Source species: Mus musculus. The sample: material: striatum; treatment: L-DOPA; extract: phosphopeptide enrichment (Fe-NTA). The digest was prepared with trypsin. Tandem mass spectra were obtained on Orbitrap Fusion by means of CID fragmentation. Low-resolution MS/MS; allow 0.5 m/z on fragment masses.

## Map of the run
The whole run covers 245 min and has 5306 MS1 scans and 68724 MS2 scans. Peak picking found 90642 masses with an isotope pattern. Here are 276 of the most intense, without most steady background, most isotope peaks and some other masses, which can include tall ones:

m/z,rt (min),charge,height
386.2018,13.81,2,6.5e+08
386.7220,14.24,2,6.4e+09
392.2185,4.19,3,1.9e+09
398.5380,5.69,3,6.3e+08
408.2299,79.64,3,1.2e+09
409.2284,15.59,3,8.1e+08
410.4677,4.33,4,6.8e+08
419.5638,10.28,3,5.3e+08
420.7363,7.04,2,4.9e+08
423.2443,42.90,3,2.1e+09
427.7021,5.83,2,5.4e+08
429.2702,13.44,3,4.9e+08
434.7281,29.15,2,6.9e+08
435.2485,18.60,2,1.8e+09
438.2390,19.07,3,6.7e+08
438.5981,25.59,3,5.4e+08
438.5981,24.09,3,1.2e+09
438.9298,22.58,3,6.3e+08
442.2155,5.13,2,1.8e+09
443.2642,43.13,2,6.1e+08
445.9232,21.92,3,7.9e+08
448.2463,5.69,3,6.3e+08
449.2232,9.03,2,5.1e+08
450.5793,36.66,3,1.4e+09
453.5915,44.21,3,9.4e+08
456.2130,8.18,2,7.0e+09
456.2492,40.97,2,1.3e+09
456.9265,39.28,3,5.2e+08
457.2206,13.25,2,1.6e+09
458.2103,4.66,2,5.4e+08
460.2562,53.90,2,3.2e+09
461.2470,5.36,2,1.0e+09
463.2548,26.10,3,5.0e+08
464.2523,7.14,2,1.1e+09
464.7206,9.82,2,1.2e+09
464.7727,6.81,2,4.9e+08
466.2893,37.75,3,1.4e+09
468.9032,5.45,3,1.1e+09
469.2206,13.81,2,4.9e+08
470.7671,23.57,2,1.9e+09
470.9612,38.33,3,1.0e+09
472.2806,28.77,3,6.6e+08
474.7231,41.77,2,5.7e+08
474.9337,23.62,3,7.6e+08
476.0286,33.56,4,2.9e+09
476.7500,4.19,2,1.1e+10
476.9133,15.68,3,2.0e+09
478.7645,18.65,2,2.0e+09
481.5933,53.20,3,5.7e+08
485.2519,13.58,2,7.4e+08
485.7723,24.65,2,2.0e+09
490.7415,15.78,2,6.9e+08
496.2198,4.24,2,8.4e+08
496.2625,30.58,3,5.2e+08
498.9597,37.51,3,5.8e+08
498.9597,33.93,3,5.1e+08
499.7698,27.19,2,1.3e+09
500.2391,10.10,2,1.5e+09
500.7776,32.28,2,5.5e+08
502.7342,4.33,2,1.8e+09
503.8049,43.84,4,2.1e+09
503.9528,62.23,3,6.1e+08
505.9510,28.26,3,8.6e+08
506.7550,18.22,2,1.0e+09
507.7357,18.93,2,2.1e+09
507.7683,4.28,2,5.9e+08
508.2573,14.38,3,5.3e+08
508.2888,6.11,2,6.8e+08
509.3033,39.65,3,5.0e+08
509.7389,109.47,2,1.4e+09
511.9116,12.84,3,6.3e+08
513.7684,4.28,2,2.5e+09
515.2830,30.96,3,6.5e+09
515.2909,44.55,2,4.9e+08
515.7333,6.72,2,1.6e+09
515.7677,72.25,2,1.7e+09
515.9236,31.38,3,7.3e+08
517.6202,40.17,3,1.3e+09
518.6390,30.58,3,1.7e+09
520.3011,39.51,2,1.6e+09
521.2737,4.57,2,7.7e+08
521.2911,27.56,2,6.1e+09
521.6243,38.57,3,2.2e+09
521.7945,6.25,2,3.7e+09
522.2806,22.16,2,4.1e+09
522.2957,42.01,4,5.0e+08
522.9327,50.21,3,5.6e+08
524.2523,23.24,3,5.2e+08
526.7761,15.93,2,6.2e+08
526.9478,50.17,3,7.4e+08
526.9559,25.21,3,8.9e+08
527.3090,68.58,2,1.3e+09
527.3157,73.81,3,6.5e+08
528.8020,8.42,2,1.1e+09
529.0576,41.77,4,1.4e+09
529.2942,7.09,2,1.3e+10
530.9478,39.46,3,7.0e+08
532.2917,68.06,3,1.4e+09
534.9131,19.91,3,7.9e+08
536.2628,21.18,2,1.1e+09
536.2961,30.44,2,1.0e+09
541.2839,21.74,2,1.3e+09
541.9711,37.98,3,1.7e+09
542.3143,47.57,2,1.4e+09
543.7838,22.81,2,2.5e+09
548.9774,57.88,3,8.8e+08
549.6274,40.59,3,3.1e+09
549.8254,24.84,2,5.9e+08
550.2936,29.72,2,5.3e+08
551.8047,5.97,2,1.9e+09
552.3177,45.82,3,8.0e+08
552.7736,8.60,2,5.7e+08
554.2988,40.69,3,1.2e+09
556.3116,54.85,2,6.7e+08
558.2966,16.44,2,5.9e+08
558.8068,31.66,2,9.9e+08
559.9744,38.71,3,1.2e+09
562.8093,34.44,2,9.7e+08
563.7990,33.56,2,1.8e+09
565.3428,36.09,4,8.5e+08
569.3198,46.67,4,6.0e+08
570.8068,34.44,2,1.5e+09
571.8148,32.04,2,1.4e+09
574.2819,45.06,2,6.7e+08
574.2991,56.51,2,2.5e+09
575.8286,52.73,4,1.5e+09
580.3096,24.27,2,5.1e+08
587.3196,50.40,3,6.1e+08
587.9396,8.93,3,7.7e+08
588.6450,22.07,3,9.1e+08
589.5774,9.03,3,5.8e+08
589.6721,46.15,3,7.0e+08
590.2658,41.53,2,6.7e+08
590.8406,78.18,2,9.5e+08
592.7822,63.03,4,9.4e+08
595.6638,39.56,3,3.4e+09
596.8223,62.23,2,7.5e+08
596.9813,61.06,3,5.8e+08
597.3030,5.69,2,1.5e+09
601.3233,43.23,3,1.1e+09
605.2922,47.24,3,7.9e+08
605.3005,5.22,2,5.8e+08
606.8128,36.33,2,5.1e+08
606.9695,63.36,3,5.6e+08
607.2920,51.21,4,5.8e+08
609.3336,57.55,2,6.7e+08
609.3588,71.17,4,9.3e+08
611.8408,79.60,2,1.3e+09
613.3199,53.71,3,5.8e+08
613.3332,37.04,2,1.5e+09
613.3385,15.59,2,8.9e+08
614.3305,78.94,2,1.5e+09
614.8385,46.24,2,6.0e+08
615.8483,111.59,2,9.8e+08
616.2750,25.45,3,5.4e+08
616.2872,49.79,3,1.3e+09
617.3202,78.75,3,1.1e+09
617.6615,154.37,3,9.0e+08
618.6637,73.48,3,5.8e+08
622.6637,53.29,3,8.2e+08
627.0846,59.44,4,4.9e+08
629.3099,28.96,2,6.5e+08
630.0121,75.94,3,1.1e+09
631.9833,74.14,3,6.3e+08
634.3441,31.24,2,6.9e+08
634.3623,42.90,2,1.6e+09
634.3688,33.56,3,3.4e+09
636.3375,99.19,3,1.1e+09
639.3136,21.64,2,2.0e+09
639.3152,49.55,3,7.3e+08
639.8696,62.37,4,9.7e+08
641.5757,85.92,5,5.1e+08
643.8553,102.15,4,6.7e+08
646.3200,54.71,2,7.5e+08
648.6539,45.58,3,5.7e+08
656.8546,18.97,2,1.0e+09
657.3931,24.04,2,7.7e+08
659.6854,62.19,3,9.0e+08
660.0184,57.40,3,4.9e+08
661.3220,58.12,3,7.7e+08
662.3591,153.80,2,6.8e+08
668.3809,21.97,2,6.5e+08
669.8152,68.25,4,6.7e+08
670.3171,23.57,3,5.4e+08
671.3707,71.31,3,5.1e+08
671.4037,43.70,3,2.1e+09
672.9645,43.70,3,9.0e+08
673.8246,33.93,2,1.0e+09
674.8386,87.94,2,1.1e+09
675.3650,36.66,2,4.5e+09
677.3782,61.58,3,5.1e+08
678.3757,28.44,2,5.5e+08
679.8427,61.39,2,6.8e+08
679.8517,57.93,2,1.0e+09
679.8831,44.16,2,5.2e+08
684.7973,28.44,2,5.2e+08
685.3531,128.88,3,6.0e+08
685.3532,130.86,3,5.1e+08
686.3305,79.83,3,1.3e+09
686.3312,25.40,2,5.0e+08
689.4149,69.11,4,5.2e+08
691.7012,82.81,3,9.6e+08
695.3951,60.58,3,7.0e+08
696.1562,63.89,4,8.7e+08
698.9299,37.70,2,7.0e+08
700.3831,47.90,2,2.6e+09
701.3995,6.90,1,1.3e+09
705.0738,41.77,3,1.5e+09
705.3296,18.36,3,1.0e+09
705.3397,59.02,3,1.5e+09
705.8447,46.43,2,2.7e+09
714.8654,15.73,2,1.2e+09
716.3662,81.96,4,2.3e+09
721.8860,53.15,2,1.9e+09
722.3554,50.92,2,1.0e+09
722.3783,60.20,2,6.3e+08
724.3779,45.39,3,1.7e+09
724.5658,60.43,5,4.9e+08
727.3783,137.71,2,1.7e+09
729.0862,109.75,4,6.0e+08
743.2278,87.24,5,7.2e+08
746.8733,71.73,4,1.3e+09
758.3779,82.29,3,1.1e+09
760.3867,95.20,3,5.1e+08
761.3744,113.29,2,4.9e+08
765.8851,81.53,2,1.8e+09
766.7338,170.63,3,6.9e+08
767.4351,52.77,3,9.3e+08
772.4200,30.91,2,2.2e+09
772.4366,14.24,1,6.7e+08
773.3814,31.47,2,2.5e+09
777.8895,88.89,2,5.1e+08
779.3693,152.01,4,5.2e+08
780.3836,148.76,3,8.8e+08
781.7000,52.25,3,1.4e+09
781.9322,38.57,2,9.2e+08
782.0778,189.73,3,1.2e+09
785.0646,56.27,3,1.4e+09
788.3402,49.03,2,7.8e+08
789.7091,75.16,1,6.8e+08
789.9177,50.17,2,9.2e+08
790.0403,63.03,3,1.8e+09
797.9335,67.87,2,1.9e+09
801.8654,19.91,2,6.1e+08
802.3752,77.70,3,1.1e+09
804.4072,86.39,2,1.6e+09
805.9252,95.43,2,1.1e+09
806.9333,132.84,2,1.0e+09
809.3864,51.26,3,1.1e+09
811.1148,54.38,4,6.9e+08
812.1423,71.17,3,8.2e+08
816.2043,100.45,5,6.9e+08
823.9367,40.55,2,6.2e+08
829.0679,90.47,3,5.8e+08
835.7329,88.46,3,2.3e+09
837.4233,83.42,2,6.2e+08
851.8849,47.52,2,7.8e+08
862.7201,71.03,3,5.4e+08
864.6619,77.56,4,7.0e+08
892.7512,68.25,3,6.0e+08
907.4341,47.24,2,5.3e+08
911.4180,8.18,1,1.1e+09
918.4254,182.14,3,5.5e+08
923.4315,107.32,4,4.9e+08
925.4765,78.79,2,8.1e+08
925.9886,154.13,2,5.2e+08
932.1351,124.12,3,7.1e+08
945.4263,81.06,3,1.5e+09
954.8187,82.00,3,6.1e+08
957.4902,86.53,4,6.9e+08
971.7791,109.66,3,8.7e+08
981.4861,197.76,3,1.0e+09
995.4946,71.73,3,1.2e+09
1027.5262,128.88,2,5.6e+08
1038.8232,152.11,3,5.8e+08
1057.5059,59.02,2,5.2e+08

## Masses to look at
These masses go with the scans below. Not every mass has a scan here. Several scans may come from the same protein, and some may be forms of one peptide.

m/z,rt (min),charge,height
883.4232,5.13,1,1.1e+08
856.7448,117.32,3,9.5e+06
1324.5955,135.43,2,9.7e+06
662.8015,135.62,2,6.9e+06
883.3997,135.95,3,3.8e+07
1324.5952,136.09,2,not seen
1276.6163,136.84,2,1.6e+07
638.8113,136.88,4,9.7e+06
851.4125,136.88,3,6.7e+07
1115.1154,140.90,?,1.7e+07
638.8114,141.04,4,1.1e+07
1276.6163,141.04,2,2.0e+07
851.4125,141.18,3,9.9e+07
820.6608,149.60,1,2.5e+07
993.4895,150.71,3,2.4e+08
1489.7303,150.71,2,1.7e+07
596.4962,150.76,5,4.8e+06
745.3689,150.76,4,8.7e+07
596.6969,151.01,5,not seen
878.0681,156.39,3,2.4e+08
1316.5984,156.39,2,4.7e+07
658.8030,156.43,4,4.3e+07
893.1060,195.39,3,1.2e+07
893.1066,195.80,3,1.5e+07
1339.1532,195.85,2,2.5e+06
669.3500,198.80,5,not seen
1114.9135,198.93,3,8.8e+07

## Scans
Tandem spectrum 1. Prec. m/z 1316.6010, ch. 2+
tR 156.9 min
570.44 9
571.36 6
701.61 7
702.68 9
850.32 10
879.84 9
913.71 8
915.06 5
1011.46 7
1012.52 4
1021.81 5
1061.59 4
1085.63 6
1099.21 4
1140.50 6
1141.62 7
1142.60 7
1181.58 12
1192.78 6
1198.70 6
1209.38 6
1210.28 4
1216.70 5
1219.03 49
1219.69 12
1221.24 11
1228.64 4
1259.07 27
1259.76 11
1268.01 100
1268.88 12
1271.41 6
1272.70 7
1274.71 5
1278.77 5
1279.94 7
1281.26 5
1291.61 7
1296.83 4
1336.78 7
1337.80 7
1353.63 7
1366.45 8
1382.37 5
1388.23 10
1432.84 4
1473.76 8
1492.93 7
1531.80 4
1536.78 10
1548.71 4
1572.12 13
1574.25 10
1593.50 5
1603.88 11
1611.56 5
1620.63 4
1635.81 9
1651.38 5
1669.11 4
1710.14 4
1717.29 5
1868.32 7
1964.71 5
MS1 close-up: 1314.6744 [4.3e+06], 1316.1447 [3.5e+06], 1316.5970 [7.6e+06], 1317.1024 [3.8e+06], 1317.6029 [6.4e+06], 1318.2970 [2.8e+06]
Peptide call: (+229.16)-ASLS(+79.97)PMDEPVPDSES(+79.97)PVEK(+229.16) [70%]; (+229.16)-AS(+79.97)LSPMDEPVPDSES(+79.97)PVEK(+229.16) [15%]; other [15%]
Too few site-determining ions to place the modification firmly.
From: Microtubule-associated protein 1B (Map1b, P14873)
Fragment ions (top candidate):
570.44  b4-H3PO4
701.61  y4
850.32  y5-H2O
913.71  b7-H3PO4
1011.46  b7
1012.52  b7 isotope
1140.50  b8
1181.58  y8-H2O
1198.70  y9-H3PO4
1219.69  b9-H2O
1268.01  precursor-H3PO4²⁺
1278.77  y9-H2O
1296.83  y9
1336.78  b10
1492.93  y11
1548.71  b12
1603.88  y12-H2O
1635.81  b13

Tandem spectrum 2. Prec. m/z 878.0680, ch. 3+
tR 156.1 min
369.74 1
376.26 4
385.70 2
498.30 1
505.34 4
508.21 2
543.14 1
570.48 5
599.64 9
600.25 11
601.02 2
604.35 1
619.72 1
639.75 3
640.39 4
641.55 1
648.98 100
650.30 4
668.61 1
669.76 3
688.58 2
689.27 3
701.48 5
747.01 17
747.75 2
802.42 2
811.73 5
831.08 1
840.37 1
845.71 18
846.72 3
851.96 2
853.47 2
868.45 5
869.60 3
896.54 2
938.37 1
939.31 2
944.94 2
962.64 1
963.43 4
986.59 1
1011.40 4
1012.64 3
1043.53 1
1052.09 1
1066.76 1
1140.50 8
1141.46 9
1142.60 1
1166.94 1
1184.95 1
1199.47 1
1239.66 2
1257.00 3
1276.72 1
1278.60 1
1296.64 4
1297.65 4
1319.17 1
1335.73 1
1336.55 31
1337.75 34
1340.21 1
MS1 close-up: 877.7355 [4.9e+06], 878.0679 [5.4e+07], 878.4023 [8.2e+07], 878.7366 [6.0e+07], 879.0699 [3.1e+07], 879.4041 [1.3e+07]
Peptide call: (+229.16)-ASLS(+79.97)PMDEPVPDSES(+79.97)PVEK(+229.16) [55%]; (+229.16)-AS(+79.97)LSPMDEPVPDSES(+79.97)PVEK(+229.16) [45%]
Too few site-determining ions to place the modification firmly.
From: Microtubule-associated protein 1B (Map1b, P14873)
Fragment ions (top candidate):
376.26  y1
385.70  y5-H3PO4²⁺
505.34  y2
600.25  y8²⁺
648.98  y9²⁺
650.30  b4-H2O
701.48  y4
747.01  y11²⁺
845.71  precursor-H3PO4³⁺
868.45  y5
869.60  y5 isotope
986.59  y7-H3PO4
1011.40  b7
1140.50  b8
1296.64  y9
1297.65  y10-H3PO4
1335.73  b11-H3PO4
1336.55  b10

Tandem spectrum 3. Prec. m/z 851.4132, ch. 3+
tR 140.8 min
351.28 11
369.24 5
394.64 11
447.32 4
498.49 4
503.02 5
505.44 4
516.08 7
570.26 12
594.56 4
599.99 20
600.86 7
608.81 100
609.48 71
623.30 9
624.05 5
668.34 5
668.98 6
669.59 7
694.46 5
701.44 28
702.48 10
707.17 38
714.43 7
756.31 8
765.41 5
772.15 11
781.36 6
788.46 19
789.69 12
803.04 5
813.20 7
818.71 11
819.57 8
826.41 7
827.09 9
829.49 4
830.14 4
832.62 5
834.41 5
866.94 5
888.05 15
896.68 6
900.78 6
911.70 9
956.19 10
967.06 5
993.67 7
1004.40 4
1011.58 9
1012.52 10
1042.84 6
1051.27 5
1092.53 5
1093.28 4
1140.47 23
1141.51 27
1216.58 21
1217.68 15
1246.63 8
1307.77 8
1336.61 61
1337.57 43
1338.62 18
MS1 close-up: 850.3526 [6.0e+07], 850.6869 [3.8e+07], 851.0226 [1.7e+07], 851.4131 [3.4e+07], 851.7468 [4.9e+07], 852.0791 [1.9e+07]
Peptide call: (+229.16)-ASLS(+79.97)PMDEPVPDSESPVEK(+229.16) [85%]; (+229.16)-AS(+79.97)LSPMDEPVPDSESPVEK(+229.16) [15%]
Too few site-determining ions to place the modification firmly.
From: Microtubule-associated protein 1B (Map1b, P14873)
Fragment ions (top candidate):
351.28  y4²⁺
394.64  y5²⁺
505.44  y2
570.26  b9-H3PO4²⁺ or b4-H3PO4
599.99  y9-H2O²⁺
608.81  y9²⁺
701.44  y4
702.48  y4 isotope
707.17  y11²⁺
765.41  b5
788.46  y5
1004.40  y7
1011.58  b7
1140.47  b8
1216.58  y9
1217.68  y9 isotope
1336.61  b10
1337.57  b10 isotope

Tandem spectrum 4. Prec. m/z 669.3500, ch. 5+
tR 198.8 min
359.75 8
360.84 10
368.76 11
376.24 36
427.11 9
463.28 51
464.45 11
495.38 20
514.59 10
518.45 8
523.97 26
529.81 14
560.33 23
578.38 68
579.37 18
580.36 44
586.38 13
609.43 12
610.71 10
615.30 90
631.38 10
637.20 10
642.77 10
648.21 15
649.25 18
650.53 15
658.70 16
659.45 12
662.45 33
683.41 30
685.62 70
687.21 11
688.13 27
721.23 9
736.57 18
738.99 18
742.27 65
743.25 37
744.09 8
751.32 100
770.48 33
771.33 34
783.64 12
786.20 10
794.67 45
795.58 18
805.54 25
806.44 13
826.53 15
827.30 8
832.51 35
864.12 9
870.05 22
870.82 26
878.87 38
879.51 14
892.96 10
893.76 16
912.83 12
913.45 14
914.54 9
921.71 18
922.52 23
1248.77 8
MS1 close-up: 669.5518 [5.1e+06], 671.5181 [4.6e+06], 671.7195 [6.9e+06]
Peptide call: (+229.16)-VLSPLRS(+79.97)PPLLGSESPYEDFLSADSK(+229.16) [65%]; (+229.16)-VLS(+79.97)PLRSPPLLGSESPYEDFLSADSK(+229.16) [30%]
Too few site-determining ions to place the modification firmly.
From: Microtubule-associated protein 1B (Map1b, P14873)
Fragment ions (top candidate):
359.75  y5-H2O²⁺
368.76  y5²⁺
376.24  y1
463.28  y2
464.45  y2 isotope
560.33  y3-H2O
578.38  y3
579.37  y3 isotope
580.36  b8²⁺ or b9-H3PO4²⁺
631.38  y4-H2O
649.25  y4
685.62  b10²⁺
736.57  y5
742.27  b11²⁺
770.48  b12²⁺
794.67  y12²⁺
878.87  b14²⁺

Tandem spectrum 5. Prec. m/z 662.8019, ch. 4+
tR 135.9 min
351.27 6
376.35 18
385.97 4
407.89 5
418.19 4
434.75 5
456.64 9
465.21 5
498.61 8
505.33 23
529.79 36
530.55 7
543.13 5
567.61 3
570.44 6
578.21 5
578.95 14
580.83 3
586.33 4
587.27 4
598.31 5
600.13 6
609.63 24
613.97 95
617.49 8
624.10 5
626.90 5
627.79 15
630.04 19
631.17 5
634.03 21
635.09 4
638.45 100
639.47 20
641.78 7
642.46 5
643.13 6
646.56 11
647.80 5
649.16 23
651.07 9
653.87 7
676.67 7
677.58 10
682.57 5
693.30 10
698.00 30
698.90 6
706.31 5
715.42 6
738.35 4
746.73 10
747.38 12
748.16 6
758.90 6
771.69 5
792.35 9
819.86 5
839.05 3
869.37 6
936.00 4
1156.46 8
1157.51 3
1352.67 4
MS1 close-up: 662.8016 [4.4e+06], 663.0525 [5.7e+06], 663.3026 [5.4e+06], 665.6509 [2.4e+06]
Peptide call: (+229.16)-ASLS(+79.97)PM(+15.99)DEPVPDSES(+79.97)PVEK(+229.16) [75%]; (+229.16)-AS(+79.97)LSPM(+15.99)DEPVPDSES(+79.97)PVEK(+229.16) [20%]
Too few site-determining ions to place the modification firmly.
From: Microtubule-associated protein 1B (Map1b, P14873)
Fragment ions (top candidate):
351.27  y4²⁺
376.35  y1
385.97  y5-H3PO4²⁺
434.75  y5²⁺
456.64  b6²⁺
505.33  y2
529.79  b8-H3PO4²⁺
570.44  b4-H3PO4
586.33  y3-H2O
638.45  precursor-H3PO4⁴⁺
649.16  y9²⁺ or y10-H3PO4²⁺
698.00  y11-H3PO4²⁺
746.73  y11²⁺
819.86  y13-H3PO4²⁺
1156.46  b8
1157.51  b8 isotope
1352.67  b10

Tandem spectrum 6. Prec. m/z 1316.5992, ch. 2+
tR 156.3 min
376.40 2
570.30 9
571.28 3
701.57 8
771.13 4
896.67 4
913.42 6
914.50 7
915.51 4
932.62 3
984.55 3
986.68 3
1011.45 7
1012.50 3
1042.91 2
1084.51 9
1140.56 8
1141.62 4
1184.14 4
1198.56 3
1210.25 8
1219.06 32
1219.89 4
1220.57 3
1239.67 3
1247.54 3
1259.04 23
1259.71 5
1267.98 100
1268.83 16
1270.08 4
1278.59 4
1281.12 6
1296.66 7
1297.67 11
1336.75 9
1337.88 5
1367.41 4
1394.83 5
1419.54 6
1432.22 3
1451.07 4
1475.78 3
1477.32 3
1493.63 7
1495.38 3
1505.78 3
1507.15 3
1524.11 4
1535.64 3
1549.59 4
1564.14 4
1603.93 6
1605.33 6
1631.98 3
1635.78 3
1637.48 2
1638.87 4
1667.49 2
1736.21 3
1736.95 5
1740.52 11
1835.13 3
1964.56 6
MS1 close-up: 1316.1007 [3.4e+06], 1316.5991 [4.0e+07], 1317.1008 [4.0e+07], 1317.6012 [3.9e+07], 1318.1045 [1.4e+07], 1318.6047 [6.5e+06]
Compared with scan 3, this peptide measures about 79.97 Da heavier. Shared peaks include scan 3's b7, b8, b10 and y4. Shifted by that mass: scan 3's y7 to 1084.51, y9 to 1296.66.
Peptide call: (+229.16)-ASLS(+79.97)PMDEPVPDSES(+79.97)PVEK(+229.16) [80%]; (+229.16)-AS(+79.97)LSPMDEPVPDSES(+79.97)PVEK(+229.16) [15%]
Too few site-determining ions to place the modification firmly.
From: Microtubule-associated protein 1B (Map1b, P14873)
Fragment ions (top candidate):
376.40  y1
570.30  b4-H3PO4
571.28  b4-H3PO4 isotope
701.57  y4
896.67  b6
913.42  b7-H3PO4
986.68  y7-H3PO4
1011.45  b7
1012.50  b7 isotope
1084.51  y7
1140.56  b8
1141.62  b8 isotope
1198.56  y9-H3PO4
1267.98  precursor-H3PO4²⁺
1278.59  y9-H2O
1296.66  y9
1297.67  y10-H3PO4
1336.75  b10
1337.88  b10 isotope
1394.83  y11-H3PO4
1475.78  y11-NH3
1603.93  y12-H2O
1635.78  b13
1638.87  y13-H3PO4

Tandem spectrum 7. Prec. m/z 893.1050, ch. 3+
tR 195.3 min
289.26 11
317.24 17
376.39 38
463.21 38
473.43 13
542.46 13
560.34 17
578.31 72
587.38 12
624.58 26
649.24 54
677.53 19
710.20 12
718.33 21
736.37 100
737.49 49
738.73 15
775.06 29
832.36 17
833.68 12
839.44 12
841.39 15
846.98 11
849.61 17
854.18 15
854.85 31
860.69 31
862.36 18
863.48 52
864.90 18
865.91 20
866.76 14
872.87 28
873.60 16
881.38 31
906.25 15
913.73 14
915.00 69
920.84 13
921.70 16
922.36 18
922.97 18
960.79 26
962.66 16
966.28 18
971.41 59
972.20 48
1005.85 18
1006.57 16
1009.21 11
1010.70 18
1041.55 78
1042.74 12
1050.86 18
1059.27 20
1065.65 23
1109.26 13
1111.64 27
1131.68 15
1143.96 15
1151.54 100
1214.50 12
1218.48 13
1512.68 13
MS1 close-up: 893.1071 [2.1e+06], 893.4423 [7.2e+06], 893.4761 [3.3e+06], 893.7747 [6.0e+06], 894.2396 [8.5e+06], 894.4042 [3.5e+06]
Peptide call: (+229.16)-SPPLLGSES(+79.97)PYEDFLSADSK(+229.16) [98%]
From: Microtubule-associated protein 1B (Map1b, P14873)
Fragment ions:
289.26  a1
317.24  b1
376.39  y1
463.21  y2
560.34  y3-H2O
578.31  y3
649.24  y4
718.33  y5-H2O
736.37  y5
775.06  b12-H2O²⁺
832.36  b13-H2O²⁺ or y6-NH3
841.39  b13²⁺
849.61  y6
860.69  precursor-H3PO4³⁺
863.48  b7-H2O
865.91  b14-H3PO4²⁺
881.38  b7
915.00  b14²⁺
922.36  b15-H3PO4²⁺ or y15-H3PO4²⁺
962.66  b15-H2O²⁺ or y15-NH3²⁺
966.28  b16-H3PO4²⁺
971.41  b15²⁺ or y15²⁺
1010.70  b8
1041.55  b17-H2O²⁺
1050.86  b17²⁺
1059.27  b18-H3PO4²⁺
1111.64  y8
1151.54  b19²⁺

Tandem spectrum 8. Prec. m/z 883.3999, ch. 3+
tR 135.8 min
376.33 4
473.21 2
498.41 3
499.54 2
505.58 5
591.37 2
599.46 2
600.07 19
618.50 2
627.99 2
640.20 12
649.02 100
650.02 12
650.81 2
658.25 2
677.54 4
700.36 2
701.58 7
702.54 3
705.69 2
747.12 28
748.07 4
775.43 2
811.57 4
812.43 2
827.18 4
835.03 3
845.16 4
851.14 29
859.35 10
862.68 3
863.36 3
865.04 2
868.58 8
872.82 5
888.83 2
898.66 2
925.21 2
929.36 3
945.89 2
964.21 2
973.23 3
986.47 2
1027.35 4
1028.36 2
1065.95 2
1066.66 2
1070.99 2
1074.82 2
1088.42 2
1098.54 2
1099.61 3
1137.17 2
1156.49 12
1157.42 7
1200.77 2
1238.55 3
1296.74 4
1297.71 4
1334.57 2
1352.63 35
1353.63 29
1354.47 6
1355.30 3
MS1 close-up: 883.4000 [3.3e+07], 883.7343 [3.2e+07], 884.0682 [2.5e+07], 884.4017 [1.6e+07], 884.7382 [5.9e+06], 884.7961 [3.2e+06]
Peptide call: (+229.16)-ASLS(+79.97)PM(+15.99)DEPVPDSES(+79.97)PVEK(+229.16) [80%]; (+229.16)-AS(+79.97)LSPM(+15.99)DEPVPDSES(+79.97)PVEK(+229.16) [15%]
Too few site-determining ions to place the modification firmly.
From: Microtubule-associated protein 1B (Map1b, P14873)
Fragment ions (top candidate):
376.33  y1
600.07  y9-H3PO4²⁺
649.02  y9²⁺
701.58  y4
702.54  y4 isotope
747.12  y11²⁺
811.57  y12²⁺
851.14  precursor-H3PO4³⁺
868.58  y5
1074.82  y16²⁺
1137.17  b18²⁺
1156.49  b8
1157.42  b8 isotope
1296.74  y9
1352.63  b10
1353.63  b10 isotope

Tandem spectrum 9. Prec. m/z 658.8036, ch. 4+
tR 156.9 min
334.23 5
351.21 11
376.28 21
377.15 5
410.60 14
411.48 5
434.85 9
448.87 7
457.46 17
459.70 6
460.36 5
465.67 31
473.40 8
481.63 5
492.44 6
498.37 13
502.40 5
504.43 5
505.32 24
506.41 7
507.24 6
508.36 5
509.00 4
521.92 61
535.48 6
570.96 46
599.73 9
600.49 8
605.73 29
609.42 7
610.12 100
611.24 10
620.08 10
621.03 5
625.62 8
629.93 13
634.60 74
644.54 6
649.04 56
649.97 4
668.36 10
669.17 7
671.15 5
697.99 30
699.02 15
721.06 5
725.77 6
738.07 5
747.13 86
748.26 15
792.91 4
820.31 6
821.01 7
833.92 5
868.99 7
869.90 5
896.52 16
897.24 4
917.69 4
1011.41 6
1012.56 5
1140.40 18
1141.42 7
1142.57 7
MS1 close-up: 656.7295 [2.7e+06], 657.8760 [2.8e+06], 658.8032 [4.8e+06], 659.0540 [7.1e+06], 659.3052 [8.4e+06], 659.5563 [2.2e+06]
Relative to scan 3, this peptide measures about 79.97 Da heavier. Recurring here: that scan's b7, b8, y2 and y4²⁺. Shifted by that mass, divided by the ion's charge: that scan's y5²⁺ to 434.85, y9²⁺ to 649.04, y11²⁺ to 747.13.
Peptide call: (+229.16)-ASLS(+79.97)PMDEPVPDSES(+79.97)PVEK(+229.16) [80%]; (+229.16)-AS(+79.97)LSPMDEPVPDSES(+79.97)PVEK(+229.16) [15%]
Too few site-determining ions to place the modification firmly.
From: Microtubule-associated protein 1B (Map1b, P14873)
Fragment ions (top candidate):
351.21  y4²⁺
376.28  y1
377.15  y1 isotope
434.85  y5²⁺
457.46  b7-H3PO4²⁺
473.40  a3
505.32  y2
506.41  y2 isotope
599.73  y9-H3PO4²⁺
610.12  b9-H2O²⁺
620.08  b10-H3PO4²⁺
634.60  precursor-H3PO4⁴⁺
649.04  y9²⁺
668.36  b4
697.99  y11-H3PO4²⁺ or y10²⁺
747.13  y11²⁺
833.92  b14-H3PO4²⁺
868.99  y13²⁺
896.52  b6
1011.41  b7
1140.40  b8
1141.42  b8 isotope

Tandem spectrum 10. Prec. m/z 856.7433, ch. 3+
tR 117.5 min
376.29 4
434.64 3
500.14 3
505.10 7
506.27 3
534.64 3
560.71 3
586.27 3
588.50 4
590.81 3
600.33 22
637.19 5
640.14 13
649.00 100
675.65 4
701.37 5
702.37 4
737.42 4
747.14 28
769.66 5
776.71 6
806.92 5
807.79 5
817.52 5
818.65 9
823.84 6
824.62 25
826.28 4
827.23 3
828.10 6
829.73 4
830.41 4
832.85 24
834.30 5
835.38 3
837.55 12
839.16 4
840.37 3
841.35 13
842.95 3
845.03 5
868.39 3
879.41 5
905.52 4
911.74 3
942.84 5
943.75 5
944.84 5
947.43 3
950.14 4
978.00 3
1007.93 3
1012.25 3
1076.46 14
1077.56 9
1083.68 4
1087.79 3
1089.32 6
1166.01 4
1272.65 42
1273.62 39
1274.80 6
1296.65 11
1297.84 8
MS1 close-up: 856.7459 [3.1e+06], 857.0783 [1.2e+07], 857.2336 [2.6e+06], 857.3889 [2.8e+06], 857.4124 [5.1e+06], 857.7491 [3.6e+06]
Peptide call: (+229.16)-ASLSPM(+15.99)DEPVPDSES(+79.97)PVEK(+229.16) [98%]
From: Microtubule-associated protein 1B (Map1b, P14873)
Fragment ions:
376.29  y1
588.50  b4
640.14  y9-H2O²⁺ or y9-NH3²⁺
649.00  y9²⁺
701.37  y4
747.14  y11²⁺
868.39  y5
947.43  b7
1076.46  b8
1077.56  b8 isotope
1272.65  b10
1273.62  b10 isotope
1296.65  y9

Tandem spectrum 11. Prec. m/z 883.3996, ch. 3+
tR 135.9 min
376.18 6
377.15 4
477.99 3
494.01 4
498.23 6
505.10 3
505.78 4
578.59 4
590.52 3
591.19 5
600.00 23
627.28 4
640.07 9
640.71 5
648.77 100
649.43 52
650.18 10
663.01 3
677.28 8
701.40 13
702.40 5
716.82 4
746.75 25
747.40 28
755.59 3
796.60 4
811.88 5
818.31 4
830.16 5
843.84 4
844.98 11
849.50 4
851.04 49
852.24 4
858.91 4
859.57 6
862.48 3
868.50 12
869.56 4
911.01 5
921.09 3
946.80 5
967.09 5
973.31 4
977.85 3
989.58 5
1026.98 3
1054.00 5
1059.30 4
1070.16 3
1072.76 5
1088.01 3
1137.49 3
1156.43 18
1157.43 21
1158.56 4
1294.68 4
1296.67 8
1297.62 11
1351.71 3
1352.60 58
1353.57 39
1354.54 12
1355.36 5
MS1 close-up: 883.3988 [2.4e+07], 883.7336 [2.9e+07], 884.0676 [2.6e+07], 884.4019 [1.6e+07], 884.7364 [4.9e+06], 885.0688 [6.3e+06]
Compared with scan 10, this peptide measures about 79.97 Da heavier. The peaks in common include that scan's y1, y4, y5, y9, y9²⁺ and y11²⁺. Moved by the same mass: scan 10's b8 to 1156.43, b10 to 1352.60.
Peptide call: (+229.16)-ASLS(+79.97)PM(+15.99)DEPVPDSES(+79.97)PVEK(+229.16) [65%]; (+229.16)-AS(+79.97)LSPM(+15.99)DEPVPDSES(+79.97)PVEK(+229.16) [30%]
Too few site-determining ions to place the modification firmly.
From: Microtubule-associated protein 1B (Map1b, P14873)
Fragment ions (top candidate):
376.18  y1
600.00  y9-H3PO4²⁺
627.28  b9²⁺
648.77  y9²⁺
701.40  y4
702.40  y4 isotope
746.75  y11²⁺
851.04  precursor-H3PO4³⁺
868.50  y5
869.56  y5 isotope
1088.01  b18-H3PO4²⁺
1156.43  b8
1296.67  y9
1297.62  y10-H3PO4
1351.71  b11-H3PO4
1352.60  b10
1353.57  b10 isotope

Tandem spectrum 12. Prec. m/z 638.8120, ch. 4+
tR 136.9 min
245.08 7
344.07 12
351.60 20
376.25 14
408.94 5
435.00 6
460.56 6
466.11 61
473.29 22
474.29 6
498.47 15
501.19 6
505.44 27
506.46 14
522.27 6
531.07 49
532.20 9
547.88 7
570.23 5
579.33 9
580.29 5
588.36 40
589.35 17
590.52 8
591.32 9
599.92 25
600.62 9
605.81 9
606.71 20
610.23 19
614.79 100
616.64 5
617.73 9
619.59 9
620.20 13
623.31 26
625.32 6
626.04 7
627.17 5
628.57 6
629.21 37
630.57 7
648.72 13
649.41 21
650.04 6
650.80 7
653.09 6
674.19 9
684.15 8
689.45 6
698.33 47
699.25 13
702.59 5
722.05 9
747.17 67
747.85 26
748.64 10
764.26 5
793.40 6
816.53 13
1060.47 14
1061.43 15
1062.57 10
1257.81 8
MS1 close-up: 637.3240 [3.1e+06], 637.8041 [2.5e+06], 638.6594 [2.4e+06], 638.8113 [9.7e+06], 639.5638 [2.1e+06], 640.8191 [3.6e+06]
Compared with scan 10, the neutral mass is about 15.99 Da lighter. The peaks in common include scan 10's b4, y1, y9²⁺ and y11²⁺. Moved by the same mass: that scan's b8 to 1060.47.
Peptide call: (+229.16)-ASLSPMDEPVPDSES(+79.97)PVEK(+229.16) [80%]; (+229.16)-ASLSPMDEPVPDS(+79.97)ESPVEK(+229.16) [15%]
Too few site-determining ions to place the modification firmly.
From: Microtubule-associated protein 1B (Map1b, P14873)
Fragment ions (top candidate):
376.25  y1
435.00  y5²⁺
473.29  a3
501.19  b3
505.44  y2
531.07  b8²⁺
579.33  b9²⁺
588.36  b4
589.35  b4 isotope
599.92  y9-H3PO4²⁺
600.62  y8²⁺
614.79  precursor-H3PO4⁴⁺
629.21  b10²⁺
648.72  y9²⁺
689.45  y10-H2O²⁺
698.33  y10²⁺
747.17  y11²⁺
816.53  b6
1060.47  b8

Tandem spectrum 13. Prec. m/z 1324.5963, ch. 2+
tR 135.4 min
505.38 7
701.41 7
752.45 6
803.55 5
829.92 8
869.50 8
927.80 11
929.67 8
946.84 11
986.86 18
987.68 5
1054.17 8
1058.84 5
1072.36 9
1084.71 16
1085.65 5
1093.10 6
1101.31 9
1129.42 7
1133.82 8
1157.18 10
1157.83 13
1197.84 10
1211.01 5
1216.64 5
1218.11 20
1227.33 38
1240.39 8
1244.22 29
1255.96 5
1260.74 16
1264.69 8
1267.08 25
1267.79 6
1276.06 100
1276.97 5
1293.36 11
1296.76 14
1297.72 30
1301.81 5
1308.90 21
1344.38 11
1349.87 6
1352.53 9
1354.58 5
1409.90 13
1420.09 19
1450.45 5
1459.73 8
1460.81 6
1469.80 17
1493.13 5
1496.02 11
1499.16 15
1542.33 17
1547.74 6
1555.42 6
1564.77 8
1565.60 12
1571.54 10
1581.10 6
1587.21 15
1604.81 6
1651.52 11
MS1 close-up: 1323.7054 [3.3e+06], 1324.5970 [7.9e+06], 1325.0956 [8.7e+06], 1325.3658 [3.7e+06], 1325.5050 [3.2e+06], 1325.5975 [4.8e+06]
Against scan 10, this peptide measures about 79.97 Da heavier. Shared peaks include that scan's y4 and y9. Moved by the same mass: that scan's b10 to 1352.53.
Peptide call: (+229.16)-ASLS(+79.97)PM(+15.99)DEPVPDSES(+79.97)PVEK(+229.16) [75%]; (+229.16)-AS(+79.97)LSPM(+15.99)DEPVPDSES(+79.97)PVEK(+229.16) [15%]
Too few site-determining ions to place the modification firmly.
From: Microtubule-associated protein 1B (Map1b, P14873)
Fragment ions (top candidate):
505.38  y2
701.41  y4
929.67  b7-H3PO4
986.86  y7-H3PO4
987.68  y7-H3PO4 isotope
1058.84  b8-H3PO4
1084.71  y7
1085.65  y7 isotope
1276.06  precursor-H3PO4²⁺
1296.76  y9
1297.72  y10-H3PO4
1352.53  b10
1564.77  b12
1604.81  y12-NH3

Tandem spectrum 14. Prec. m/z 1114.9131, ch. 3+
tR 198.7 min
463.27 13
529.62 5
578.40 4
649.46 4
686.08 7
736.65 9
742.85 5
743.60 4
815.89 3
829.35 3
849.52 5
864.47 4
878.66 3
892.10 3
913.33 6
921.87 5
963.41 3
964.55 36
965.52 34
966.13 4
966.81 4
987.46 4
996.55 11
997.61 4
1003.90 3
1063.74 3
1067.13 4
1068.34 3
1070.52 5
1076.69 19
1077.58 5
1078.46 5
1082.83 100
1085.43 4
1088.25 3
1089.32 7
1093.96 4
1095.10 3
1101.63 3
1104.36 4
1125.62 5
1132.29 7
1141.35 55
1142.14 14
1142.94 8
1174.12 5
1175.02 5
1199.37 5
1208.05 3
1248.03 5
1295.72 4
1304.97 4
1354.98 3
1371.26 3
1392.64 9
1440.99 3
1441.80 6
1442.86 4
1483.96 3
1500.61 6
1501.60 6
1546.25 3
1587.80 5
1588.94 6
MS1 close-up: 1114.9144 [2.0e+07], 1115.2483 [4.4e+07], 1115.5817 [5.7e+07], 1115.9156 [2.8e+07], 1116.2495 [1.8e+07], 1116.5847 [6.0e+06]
Peptide call: (+229.16)-VLSPLRS(+79.97)PPLLGSESPYEDFLSADSK(+229.16) [45%]; (+229.16)-VLSPLRSPPLLGS(+79.97)ESPYEDFLSADSK(+229.16) [25%]; (+229.16)-VLSPLRSPPLLGSES(+79.97)PYEDFLSADSK(+229.16) [15%]; (+229.16)-VLS(+79.97)PLRSPPLLGSESPYEDFLSADSK(+229.16) [10%]
Too few site-determining ions to place the modification firmly.
From: Microtubule-associated protein 1B (Map1b, P14873)
Fragment ions (top candidate):
463.27  y2
578.40  y3
649.46  y4
736.65  y5
849.52  y6
964.55  b7-H3PO4
987.46  y16²⁺
996.55  y7
997.61  y7 isotope
1141.35  y19²⁺
1174.12  b19²⁺
1441.80  b12-H3PO4
1442.86  b12-H3PO4 isotope
1587.80  y12
1588.94  y12 isotope

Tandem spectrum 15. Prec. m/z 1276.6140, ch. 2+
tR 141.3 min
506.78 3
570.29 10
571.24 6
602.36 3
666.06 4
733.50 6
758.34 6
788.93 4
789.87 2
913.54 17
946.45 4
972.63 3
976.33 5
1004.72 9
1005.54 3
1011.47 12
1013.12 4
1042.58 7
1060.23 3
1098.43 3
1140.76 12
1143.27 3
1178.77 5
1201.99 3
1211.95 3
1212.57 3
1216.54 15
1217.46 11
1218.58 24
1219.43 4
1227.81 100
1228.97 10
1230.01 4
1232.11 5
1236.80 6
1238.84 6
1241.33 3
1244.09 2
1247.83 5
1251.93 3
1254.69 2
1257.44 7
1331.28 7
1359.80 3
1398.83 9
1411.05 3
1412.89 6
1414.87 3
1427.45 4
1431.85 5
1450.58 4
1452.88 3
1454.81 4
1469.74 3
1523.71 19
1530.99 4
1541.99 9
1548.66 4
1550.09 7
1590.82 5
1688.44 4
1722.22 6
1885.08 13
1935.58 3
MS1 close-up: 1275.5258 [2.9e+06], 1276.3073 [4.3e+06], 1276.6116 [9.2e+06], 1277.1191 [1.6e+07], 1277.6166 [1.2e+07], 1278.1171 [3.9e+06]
Same neutral mass as scan 3, in a different charge state. Shared peaks include that scan's b7, b8, y7 and y9.
Peptide call: (+229.16)-ASLS(+79.97)PMDEPVPDSESPVEK(+229.16) [90%]
From: Microtubule-associated protein 1B (Map1b, P14873)
Fragment ions:
570.29  b4-H3PO4
913.54  b7-H3PO4
1004.72  y7
1005.54  y7 isotope
1011.47  b7
1042.58  b8-H3PO4
1140.76  b8
1216.54  y9
1217.46  y9 isotope
1227.81  precursor-H3PO4²⁺
1238.84  b10-H3PO4
1412.89  y11
1530.99  b12-H2O
1541.99  y12
1548.66  b12
1885.08  y15

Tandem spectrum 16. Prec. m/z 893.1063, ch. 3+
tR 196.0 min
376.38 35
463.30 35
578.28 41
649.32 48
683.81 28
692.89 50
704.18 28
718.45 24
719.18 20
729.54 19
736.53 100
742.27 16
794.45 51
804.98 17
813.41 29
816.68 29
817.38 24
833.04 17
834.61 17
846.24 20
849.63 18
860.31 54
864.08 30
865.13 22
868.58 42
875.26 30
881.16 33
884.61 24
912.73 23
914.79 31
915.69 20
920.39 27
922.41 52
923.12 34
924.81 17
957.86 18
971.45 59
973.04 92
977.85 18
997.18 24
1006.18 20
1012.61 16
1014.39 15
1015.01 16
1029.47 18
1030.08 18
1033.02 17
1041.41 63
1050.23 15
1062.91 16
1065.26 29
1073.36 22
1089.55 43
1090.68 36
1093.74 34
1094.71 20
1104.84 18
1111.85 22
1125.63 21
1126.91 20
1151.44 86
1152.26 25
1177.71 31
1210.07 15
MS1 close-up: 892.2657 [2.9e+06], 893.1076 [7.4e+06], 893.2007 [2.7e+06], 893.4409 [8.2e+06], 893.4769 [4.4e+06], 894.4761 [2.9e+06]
Same precursor as scan 7. A modification may sit on another residue here, which would move the fragments between the two sites. Shared peaks include scan 7's b14²⁺, b19²⁺, y1, y2, y4, y5 and y6.
Peptide call: (+229.16)-S(+79.97)PPLLGSESPYEDFLSADSK(+229.16) [80%]; (+229.16)-SPPLLGSES(+79.97)PYEDFLSADSK(+229.16) [10%]; (+229.16)-SPPLLGSESPY(+79.97)EDFLSADSK(+229.16) [5%]
Too few site-determining ions to place the modification firmly.
From: Microtubule-associated protein 1B (Map1b, P14873)
Fragment ions (top candidate):
376.38  y1
463.30  y2
649.32  y4
718.45  y5-H2O
736.53  y5
794.45  y12²⁺
849.63  y6
860.31  precursor-H3PO4³⁺
914.79  b14²⁺
971.45  b15²⁺
1006.18  b16-H2O²⁺
1015.01  b16²⁺
1151.44  b19²⁺
1177.71  b9

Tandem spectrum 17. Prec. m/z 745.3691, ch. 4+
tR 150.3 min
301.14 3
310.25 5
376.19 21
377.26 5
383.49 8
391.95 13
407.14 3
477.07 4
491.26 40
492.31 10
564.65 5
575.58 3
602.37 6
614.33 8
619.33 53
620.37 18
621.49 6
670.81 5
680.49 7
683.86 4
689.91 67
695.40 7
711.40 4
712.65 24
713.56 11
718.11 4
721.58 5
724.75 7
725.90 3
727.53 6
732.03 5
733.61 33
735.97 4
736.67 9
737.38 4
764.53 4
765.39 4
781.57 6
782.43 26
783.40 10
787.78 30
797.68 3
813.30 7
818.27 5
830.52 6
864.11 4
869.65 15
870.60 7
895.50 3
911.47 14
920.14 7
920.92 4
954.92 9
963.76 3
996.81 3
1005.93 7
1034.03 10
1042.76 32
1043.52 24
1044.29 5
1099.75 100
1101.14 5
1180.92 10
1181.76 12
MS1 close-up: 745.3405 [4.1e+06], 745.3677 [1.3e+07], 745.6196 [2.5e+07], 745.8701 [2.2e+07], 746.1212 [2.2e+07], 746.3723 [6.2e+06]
Peptide call: (+229.16)-QGFPDRES(+79.97)PVSDLTSTGLYQDK(+229.16) [85%]; (+229.16)-QGFPDRESPVS(+79.97)DLTSTGLYQDK(+229.16) [10%]
Too few site-determining ions to place the modification firmly.
From: Microtubule-associated protein 1B (Map1b, P14873)
Fragment ions (top candidate):
376.19  y1
377.26  y1 isotope
391.95  y4²⁺
491.26  y2
492.31  y2 isotope
619.33  y3
620.37  y3 isotope
765.39  y4-NH3
782.43  y4
783.40  y4 isotope
869.65  b13²⁺
895.50  y5
920.14  b14²⁺
954.92  b15-NH3²⁺ or b15-H2O²⁺
1042.76  b17²⁺
1180.92  b19²⁺

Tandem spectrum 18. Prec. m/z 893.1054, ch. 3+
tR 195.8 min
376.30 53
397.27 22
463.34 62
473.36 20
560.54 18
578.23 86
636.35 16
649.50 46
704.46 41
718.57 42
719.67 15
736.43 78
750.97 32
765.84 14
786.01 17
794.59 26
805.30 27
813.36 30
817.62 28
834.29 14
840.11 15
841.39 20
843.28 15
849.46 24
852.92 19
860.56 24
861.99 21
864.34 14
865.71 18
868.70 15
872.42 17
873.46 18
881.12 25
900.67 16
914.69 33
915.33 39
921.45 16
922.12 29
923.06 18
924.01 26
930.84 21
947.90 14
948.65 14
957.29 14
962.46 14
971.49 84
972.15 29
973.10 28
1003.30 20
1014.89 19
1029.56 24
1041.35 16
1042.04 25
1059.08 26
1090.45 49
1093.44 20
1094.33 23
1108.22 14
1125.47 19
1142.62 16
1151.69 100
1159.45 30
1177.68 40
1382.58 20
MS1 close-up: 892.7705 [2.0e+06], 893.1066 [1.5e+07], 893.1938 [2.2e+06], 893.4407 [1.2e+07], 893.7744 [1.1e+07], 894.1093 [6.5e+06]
The same precursor as scan 7. A modification may sit on another residue here, which would move the fragments between the two sites. The peaks in common include scan 7's b14²⁺, b19²⁺, y1, y2, y3, y4, y5 and y6.
Peptide call: (+229.16)-S(+79.97)PPLLGSESPYEDFLSADSK(+229.16) [85%]; (+229.16)-SPPLLGSES(+79.97)PYEDFLSADSK(+229.16) [10%]
Too few site-determining ions to place the modification firmly.
From: Microtubule-associated protein 1B (Map1b, P14873)
Fragment ions (top candidate):
376.30  y1
397.27  b1
463.34  y2
578.23  y3
649.50  y4
704.46  b4
736.43  y5
750.97  y11²⁺
794.59  y12²⁺
817.62  b5
841.39  b13²⁺
849.46  y6
860.56  precursor-H3PO4³⁺
915.33  b14²⁺
930.84  y15²⁺
962.46  b15-H2O²⁺
971.49  b15²⁺
1014.89  b16²⁺
1059.08  b18-H3PO4²⁺
1090.45  b8
1108.22  b18²⁺
1142.62  b19-H2O²⁺
1151.69  b19²⁺
1177.68  b9

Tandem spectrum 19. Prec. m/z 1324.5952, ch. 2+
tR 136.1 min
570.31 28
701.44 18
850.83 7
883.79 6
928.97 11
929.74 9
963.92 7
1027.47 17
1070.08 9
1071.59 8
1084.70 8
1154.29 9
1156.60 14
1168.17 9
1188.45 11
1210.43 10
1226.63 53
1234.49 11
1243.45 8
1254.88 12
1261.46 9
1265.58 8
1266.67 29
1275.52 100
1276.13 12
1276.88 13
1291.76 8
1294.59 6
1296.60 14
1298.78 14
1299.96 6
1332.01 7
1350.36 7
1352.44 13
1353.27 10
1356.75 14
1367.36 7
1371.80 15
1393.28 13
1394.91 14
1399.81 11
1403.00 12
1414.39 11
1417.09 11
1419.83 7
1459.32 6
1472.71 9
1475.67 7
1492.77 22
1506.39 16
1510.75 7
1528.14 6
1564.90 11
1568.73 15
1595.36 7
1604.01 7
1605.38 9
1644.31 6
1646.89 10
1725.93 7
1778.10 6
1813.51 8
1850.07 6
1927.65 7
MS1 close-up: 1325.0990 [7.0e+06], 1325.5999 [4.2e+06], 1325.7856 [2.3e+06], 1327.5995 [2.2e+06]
Relative to scan 10, the neutral mass is about 79.97 Da heavier. Shared peaks include that scan's y4 and y9. Shifted by that mass: scan 10's b7 to 1027.47, b8 to 1156.60.
Peptide call: (+229.16)-ASLS(+79.97)PM(+15.99)DEPVPDSES(+79.97)PVEK(+229.16) [70%]; (+229.16)-AS(+79.97)LSPM(+15.99)DEPVPDSES(+79.97)PVEK(+229.16) [10%]; (+229.16)-ASLS(+79.97)PM(+15.99)DEPVPDS(+79.97)ESPVEK(+229.16) [5%]
Too few site-determining ions to place the modification firmly.
From: Microtubule-associated protein 1B (Map1b, P14873)
Fragment ions (top candidate):
570.31  b4-H3PO4
701.44  y4
1027.47  b7
1084.70  y7
1156.60  b8
1275.52  precursor-H3PO4²⁺
1296.60  y9
1475.67  y11-NH3
1492.77  y11

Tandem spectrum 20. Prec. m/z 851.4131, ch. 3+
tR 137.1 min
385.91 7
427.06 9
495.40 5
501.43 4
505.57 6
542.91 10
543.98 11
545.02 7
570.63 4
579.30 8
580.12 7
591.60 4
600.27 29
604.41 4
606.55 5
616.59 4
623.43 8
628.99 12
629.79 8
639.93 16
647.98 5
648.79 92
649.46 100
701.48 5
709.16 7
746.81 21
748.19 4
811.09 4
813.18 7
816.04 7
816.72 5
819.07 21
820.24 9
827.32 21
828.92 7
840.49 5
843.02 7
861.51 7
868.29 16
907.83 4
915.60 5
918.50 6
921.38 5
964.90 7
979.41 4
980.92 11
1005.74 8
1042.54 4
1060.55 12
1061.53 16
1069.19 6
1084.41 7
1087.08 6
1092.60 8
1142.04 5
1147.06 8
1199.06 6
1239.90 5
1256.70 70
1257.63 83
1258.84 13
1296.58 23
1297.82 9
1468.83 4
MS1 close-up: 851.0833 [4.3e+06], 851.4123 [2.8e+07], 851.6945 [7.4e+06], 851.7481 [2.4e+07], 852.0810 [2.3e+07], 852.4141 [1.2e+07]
Against scan 10, the neutral mass is about 15.99 Da lighter. Recurring here: that scan's y4, y5, y9, y9²⁺ and y11²⁺. Shifted by that mass: scan 10's b8 to 1060.55, b10 to 1256.70.
Peptide call: (+229.16)-ASLSPMDEPVPDSES(+79.97)PVEK(+229.16) [99%]
From: Microtubule-associated protein 1B (Map1b, P14873)
Fragment ions:
385.91  y5-H3PO4²⁺
501.43  b3
542.91  y7²⁺
579.30  b9²⁺
600.27  y8²⁺ or y9-H3PO4²⁺
604.41  y3
628.99  b10²⁺
639.93  y9-H2O²⁺
648.79  y9²⁺
701.48  y4
746.81  y11²⁺
819.07  precursor-H3PO4³⁺
843.02  b14²⁺
868.29  y5
979.41  y6-H2O
1042.54  b8-H2O
1060.55  b8
1084.41  y7
1256.70  b10
1296.58  y9
1468.83  b12

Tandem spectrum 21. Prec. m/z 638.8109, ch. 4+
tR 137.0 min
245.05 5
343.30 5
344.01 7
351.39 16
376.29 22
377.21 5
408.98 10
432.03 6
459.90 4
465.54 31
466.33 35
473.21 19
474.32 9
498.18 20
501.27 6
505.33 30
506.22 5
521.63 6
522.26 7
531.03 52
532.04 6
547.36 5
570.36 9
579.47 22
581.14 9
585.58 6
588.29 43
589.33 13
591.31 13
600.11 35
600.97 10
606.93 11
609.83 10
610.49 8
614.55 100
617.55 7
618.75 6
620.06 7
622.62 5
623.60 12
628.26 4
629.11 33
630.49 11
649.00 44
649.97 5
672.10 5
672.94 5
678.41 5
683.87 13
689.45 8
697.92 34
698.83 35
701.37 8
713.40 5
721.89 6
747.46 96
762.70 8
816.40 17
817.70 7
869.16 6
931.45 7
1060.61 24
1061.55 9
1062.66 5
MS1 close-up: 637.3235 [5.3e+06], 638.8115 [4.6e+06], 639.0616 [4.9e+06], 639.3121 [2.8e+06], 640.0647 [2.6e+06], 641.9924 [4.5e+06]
The same neutral mass as scan 20, at another charge and at about the same time. Recurring here: scan 20's b3, b8, b9²⁺, b10²⁺, y4 and y9²⁺.
Peptide call: (+229.16)-ASLSPMDEPVPDSES(+79.97)PVEK(+229.16) [75%]; (+229.16)-ASLSPMDEPVPDS(+79.97)ESPVEK(+229.16) [25%]
Too few site-determining ions to place the modification firmly.
From: Microtubule-associated protein 1B (Map1b, P14873)
Fragment ions (top candidate):
351.39  y4²⁺
376.29  y1
377.21  y1 isotope
408.98  b6²⁺
466.33  b7²⁺
473.21  a3
501.27  b3
505.33  y2
506.22  y2 isotope
570.36  b4-H2O or b9-H2O²⁺
579.47  b9²⁺
588.29  b4
589.33  b4 isotope
600.11  y9-H3PO4²⁺ or y8²⁺
614.55  precursor-H3PO4⁴⁺
629.11  b10²⁺
649.00  y9²⁺
689.45  y10-H2O²⁺
698.83  y10²⁺
701.37  y4
762.70  y12-H3PO4²⁺
816.40  b6
869.16  y13²⁺
931.45  b7
1060.61  b8
1061.55  b8 isotope

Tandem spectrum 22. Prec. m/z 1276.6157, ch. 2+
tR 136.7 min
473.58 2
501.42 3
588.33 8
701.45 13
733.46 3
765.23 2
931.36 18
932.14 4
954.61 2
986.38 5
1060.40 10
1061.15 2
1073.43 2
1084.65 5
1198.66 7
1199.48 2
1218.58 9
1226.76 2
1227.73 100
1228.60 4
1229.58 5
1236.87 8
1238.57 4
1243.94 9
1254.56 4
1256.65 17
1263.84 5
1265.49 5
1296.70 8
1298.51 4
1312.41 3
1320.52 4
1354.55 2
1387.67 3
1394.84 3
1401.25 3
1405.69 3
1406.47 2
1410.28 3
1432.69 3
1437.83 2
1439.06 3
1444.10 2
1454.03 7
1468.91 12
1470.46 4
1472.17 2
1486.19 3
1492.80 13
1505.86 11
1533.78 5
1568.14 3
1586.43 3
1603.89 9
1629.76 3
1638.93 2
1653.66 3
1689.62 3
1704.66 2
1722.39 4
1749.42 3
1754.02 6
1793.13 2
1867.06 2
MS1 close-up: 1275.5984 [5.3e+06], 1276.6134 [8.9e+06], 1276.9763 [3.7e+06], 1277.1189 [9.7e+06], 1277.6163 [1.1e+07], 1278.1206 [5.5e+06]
The same neutral mass as scan 20, in a different charge state and at about the same time. Recurring here: that scan's b3, b8, b10, b12, y4, y7 and y9.
Peptide call: (+229.16)-ASLSPMDEPVPDSES(+79.97)PVEK(+229.16) [95%]; (+229.16)-ASLSPMDEPVPDS(+79.97)ESPVEK(+229.16) [5%]
Too few site-determining ions to place the modification firmly.
From: Microtubule-associated protein 1B (Map1b, P14873)
Fragment ions (top candidate):
501.42  b3
588.33  b4
701.45  y4
931.36  b7
986.38  y7-H3PO4
1060.40  b8
1084.65  y7
1198.66  y9-H3PO4
1227.73  precursor-H3PO4²⁺
1238.57  b10-H2O
1256.65  b10
1296.70  y9
1394.84  y11-H3PO4
1468.91  b12
1492.80  y11
1603.89  y12-H2O
1638.93  y13-H3PO4
1754.02  b15-H3PO4
1867.06  y15-H3PO4

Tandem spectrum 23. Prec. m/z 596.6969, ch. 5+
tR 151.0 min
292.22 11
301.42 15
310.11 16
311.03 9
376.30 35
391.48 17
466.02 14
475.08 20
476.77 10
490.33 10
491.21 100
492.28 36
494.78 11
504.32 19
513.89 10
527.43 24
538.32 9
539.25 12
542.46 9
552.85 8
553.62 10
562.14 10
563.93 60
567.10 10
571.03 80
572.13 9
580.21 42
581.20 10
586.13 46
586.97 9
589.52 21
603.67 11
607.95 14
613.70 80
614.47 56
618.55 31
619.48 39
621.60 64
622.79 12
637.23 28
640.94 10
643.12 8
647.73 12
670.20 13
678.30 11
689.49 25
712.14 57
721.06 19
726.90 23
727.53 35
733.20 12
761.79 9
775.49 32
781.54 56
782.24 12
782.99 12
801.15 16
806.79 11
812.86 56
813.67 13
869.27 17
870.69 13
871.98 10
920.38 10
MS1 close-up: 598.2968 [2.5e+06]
Peptide call: (+229.16)-QGFPDRES(+79.97)PVSDLTSTGLYQDK(+229.16) selected as M+1 [90%]; (+229.16)-QGFPDRESPVS(+79.97)DLTSTGLYQDK(+229.16) selected as M+1 [5%]
Too few site-determining ions to place the modification firmly.
From: Microtubule-associated protein 1B (Map1b, P14873)
Fragment ions (top candidate):
376.30  y1
466.02  b6²⁺
491.21  y2
492.28  y2 isotope
571.03  y8²⁺
613.70  b8²⁺ or b9-H3PO4²⁺
619.48  y3
621.60  y9²⁺
712.14  b10²⁺
782.24  y4
812.86  b12²⁺

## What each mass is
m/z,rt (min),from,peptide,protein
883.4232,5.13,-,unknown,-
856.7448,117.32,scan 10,(+229.16)-ASLSPM(+15.99)DEPVPDSES(+79.97)PVEK(+229.16),Map1b
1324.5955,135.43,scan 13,(+229.16)-ASLS(+79.97)PM(+15.99)DEPVPDSES(+79.97)PVEK(+229.16) (site uncertain),Map1b
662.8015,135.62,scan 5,(+229.16)-ASLS(+79.97)PM(+15.99)DEPVPDSES(+79.97)PVEK(+229.16) (site uncertain),Map1b
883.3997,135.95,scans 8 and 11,(+229.16)-ASLS(+79.97)PM(+15.99)DEPVPDSES(+79.97)PVEK(+229.16) (site uncertain),Map1b
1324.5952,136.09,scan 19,(+229.16)-ASLS(+79.97)PM(+15.99)DEPVPDSES(+79.97)PVEK(+229.16) (site uncertain),Map1b
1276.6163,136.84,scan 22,(+229.16)-ASLSPMDEPVPDSES(+79.97)PVEK(+229.16) (site uncertain),Map1b
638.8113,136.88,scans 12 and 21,(+229.16)-ASLSPMDEPVPDSES(+79.97)PVEK(+229.16) (site uncertain),Map1b
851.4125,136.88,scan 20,(+229.16)-ASLSPMDEPVPDSES(+79.97)PVEK(+229.16),Map1b
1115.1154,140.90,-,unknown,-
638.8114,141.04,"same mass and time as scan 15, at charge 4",(+229.16)-ASLS(+79.97)PMDEPVPDSESPVEK(+229.16),Map1b
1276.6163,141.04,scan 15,(+229.16)-ASLS(+79.97)PMDEPVPDSESPVEK(+229.16),Map1b
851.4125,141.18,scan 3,(+229.16)-ASLS(+79.97)PMDEPVPDSESPVEK(+229.16) (site uncertain),Map1b
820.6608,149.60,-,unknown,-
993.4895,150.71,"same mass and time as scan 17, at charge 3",(+229.16)-QGFPDRES(+79.97)PVSDLTSTGLYQDK(+229.16) (site uncertain),Map1b
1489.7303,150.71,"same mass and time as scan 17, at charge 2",(+229.16)-QGFPDRES(+79.97)PVSDLTSTGLYQDK(+229.16) (site uncertain),Map1b
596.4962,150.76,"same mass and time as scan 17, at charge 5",(+229.16)-QGFPDRES(+79.97)PVSDLTSTGLYQDK(+229.16) (site uncertain),Map1b
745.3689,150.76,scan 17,(+229.16)-QGFPDRES(+79.97)PVSDLTSTGLYQDK(+229.16) (site uncertain),Map1b
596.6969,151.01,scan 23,(+229.16)-QGFPDRES(+79.97)PVSDLTSTGLYQDK(+229.16) selected as M+1 (site uncertain),Map1b
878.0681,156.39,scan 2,(+229.16)-ASLS(+79.97)PMDEPVPDSES(+79.97)PVEK(+229.16) (site uncertain),Map1b
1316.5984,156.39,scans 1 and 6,(+229.16)-ASLS(+79.97)PMDEPVPDSES(+79.97)PVEK(+229.16) (site uncertain),Map1b
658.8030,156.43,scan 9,(+229.16)-ASLS(+79.97)PMDEPVPDSES(+79.97)PVEK(+229.16) (site uncertain),Map1b
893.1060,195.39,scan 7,(+229.16)-SPPLLGSES(+79.97)PYEDFLSADSK(+229.16),Map1b
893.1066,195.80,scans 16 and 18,(+229.16)-S(+79.97)PPLLGSESPYEDFLSADSK(+229.16) (site uncertain),Map1b
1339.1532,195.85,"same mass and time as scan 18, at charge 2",(+229.16)-S(+79.97)PPLLGSESPYEDFLSADSK(+229.16) (site uncertain),Map1b
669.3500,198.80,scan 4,(+229.16)-VLSPLRS(+79.97)PPLLGSESPYEDFLSADSK(+229.16) (site uncertain),Map1b
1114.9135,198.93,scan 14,(+229.16)-VLSPLRS(+79.97)PPLLGSESPYEDFLSADSK(+229.16) (site uncertain),Map1b

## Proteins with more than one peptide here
- Scans 1, 2, 3, 4, 5, 6, 7, 8, 9, 10, 11, 12, 13, 14, 15, 16, 17, 18, 19, 20, 21, 22 and 23: 4 peptides of Microtubule-associated protein 1B (Map1b, P14873). These scans cover residues 1370-1414 and 1431-1452 of its 2464 residues.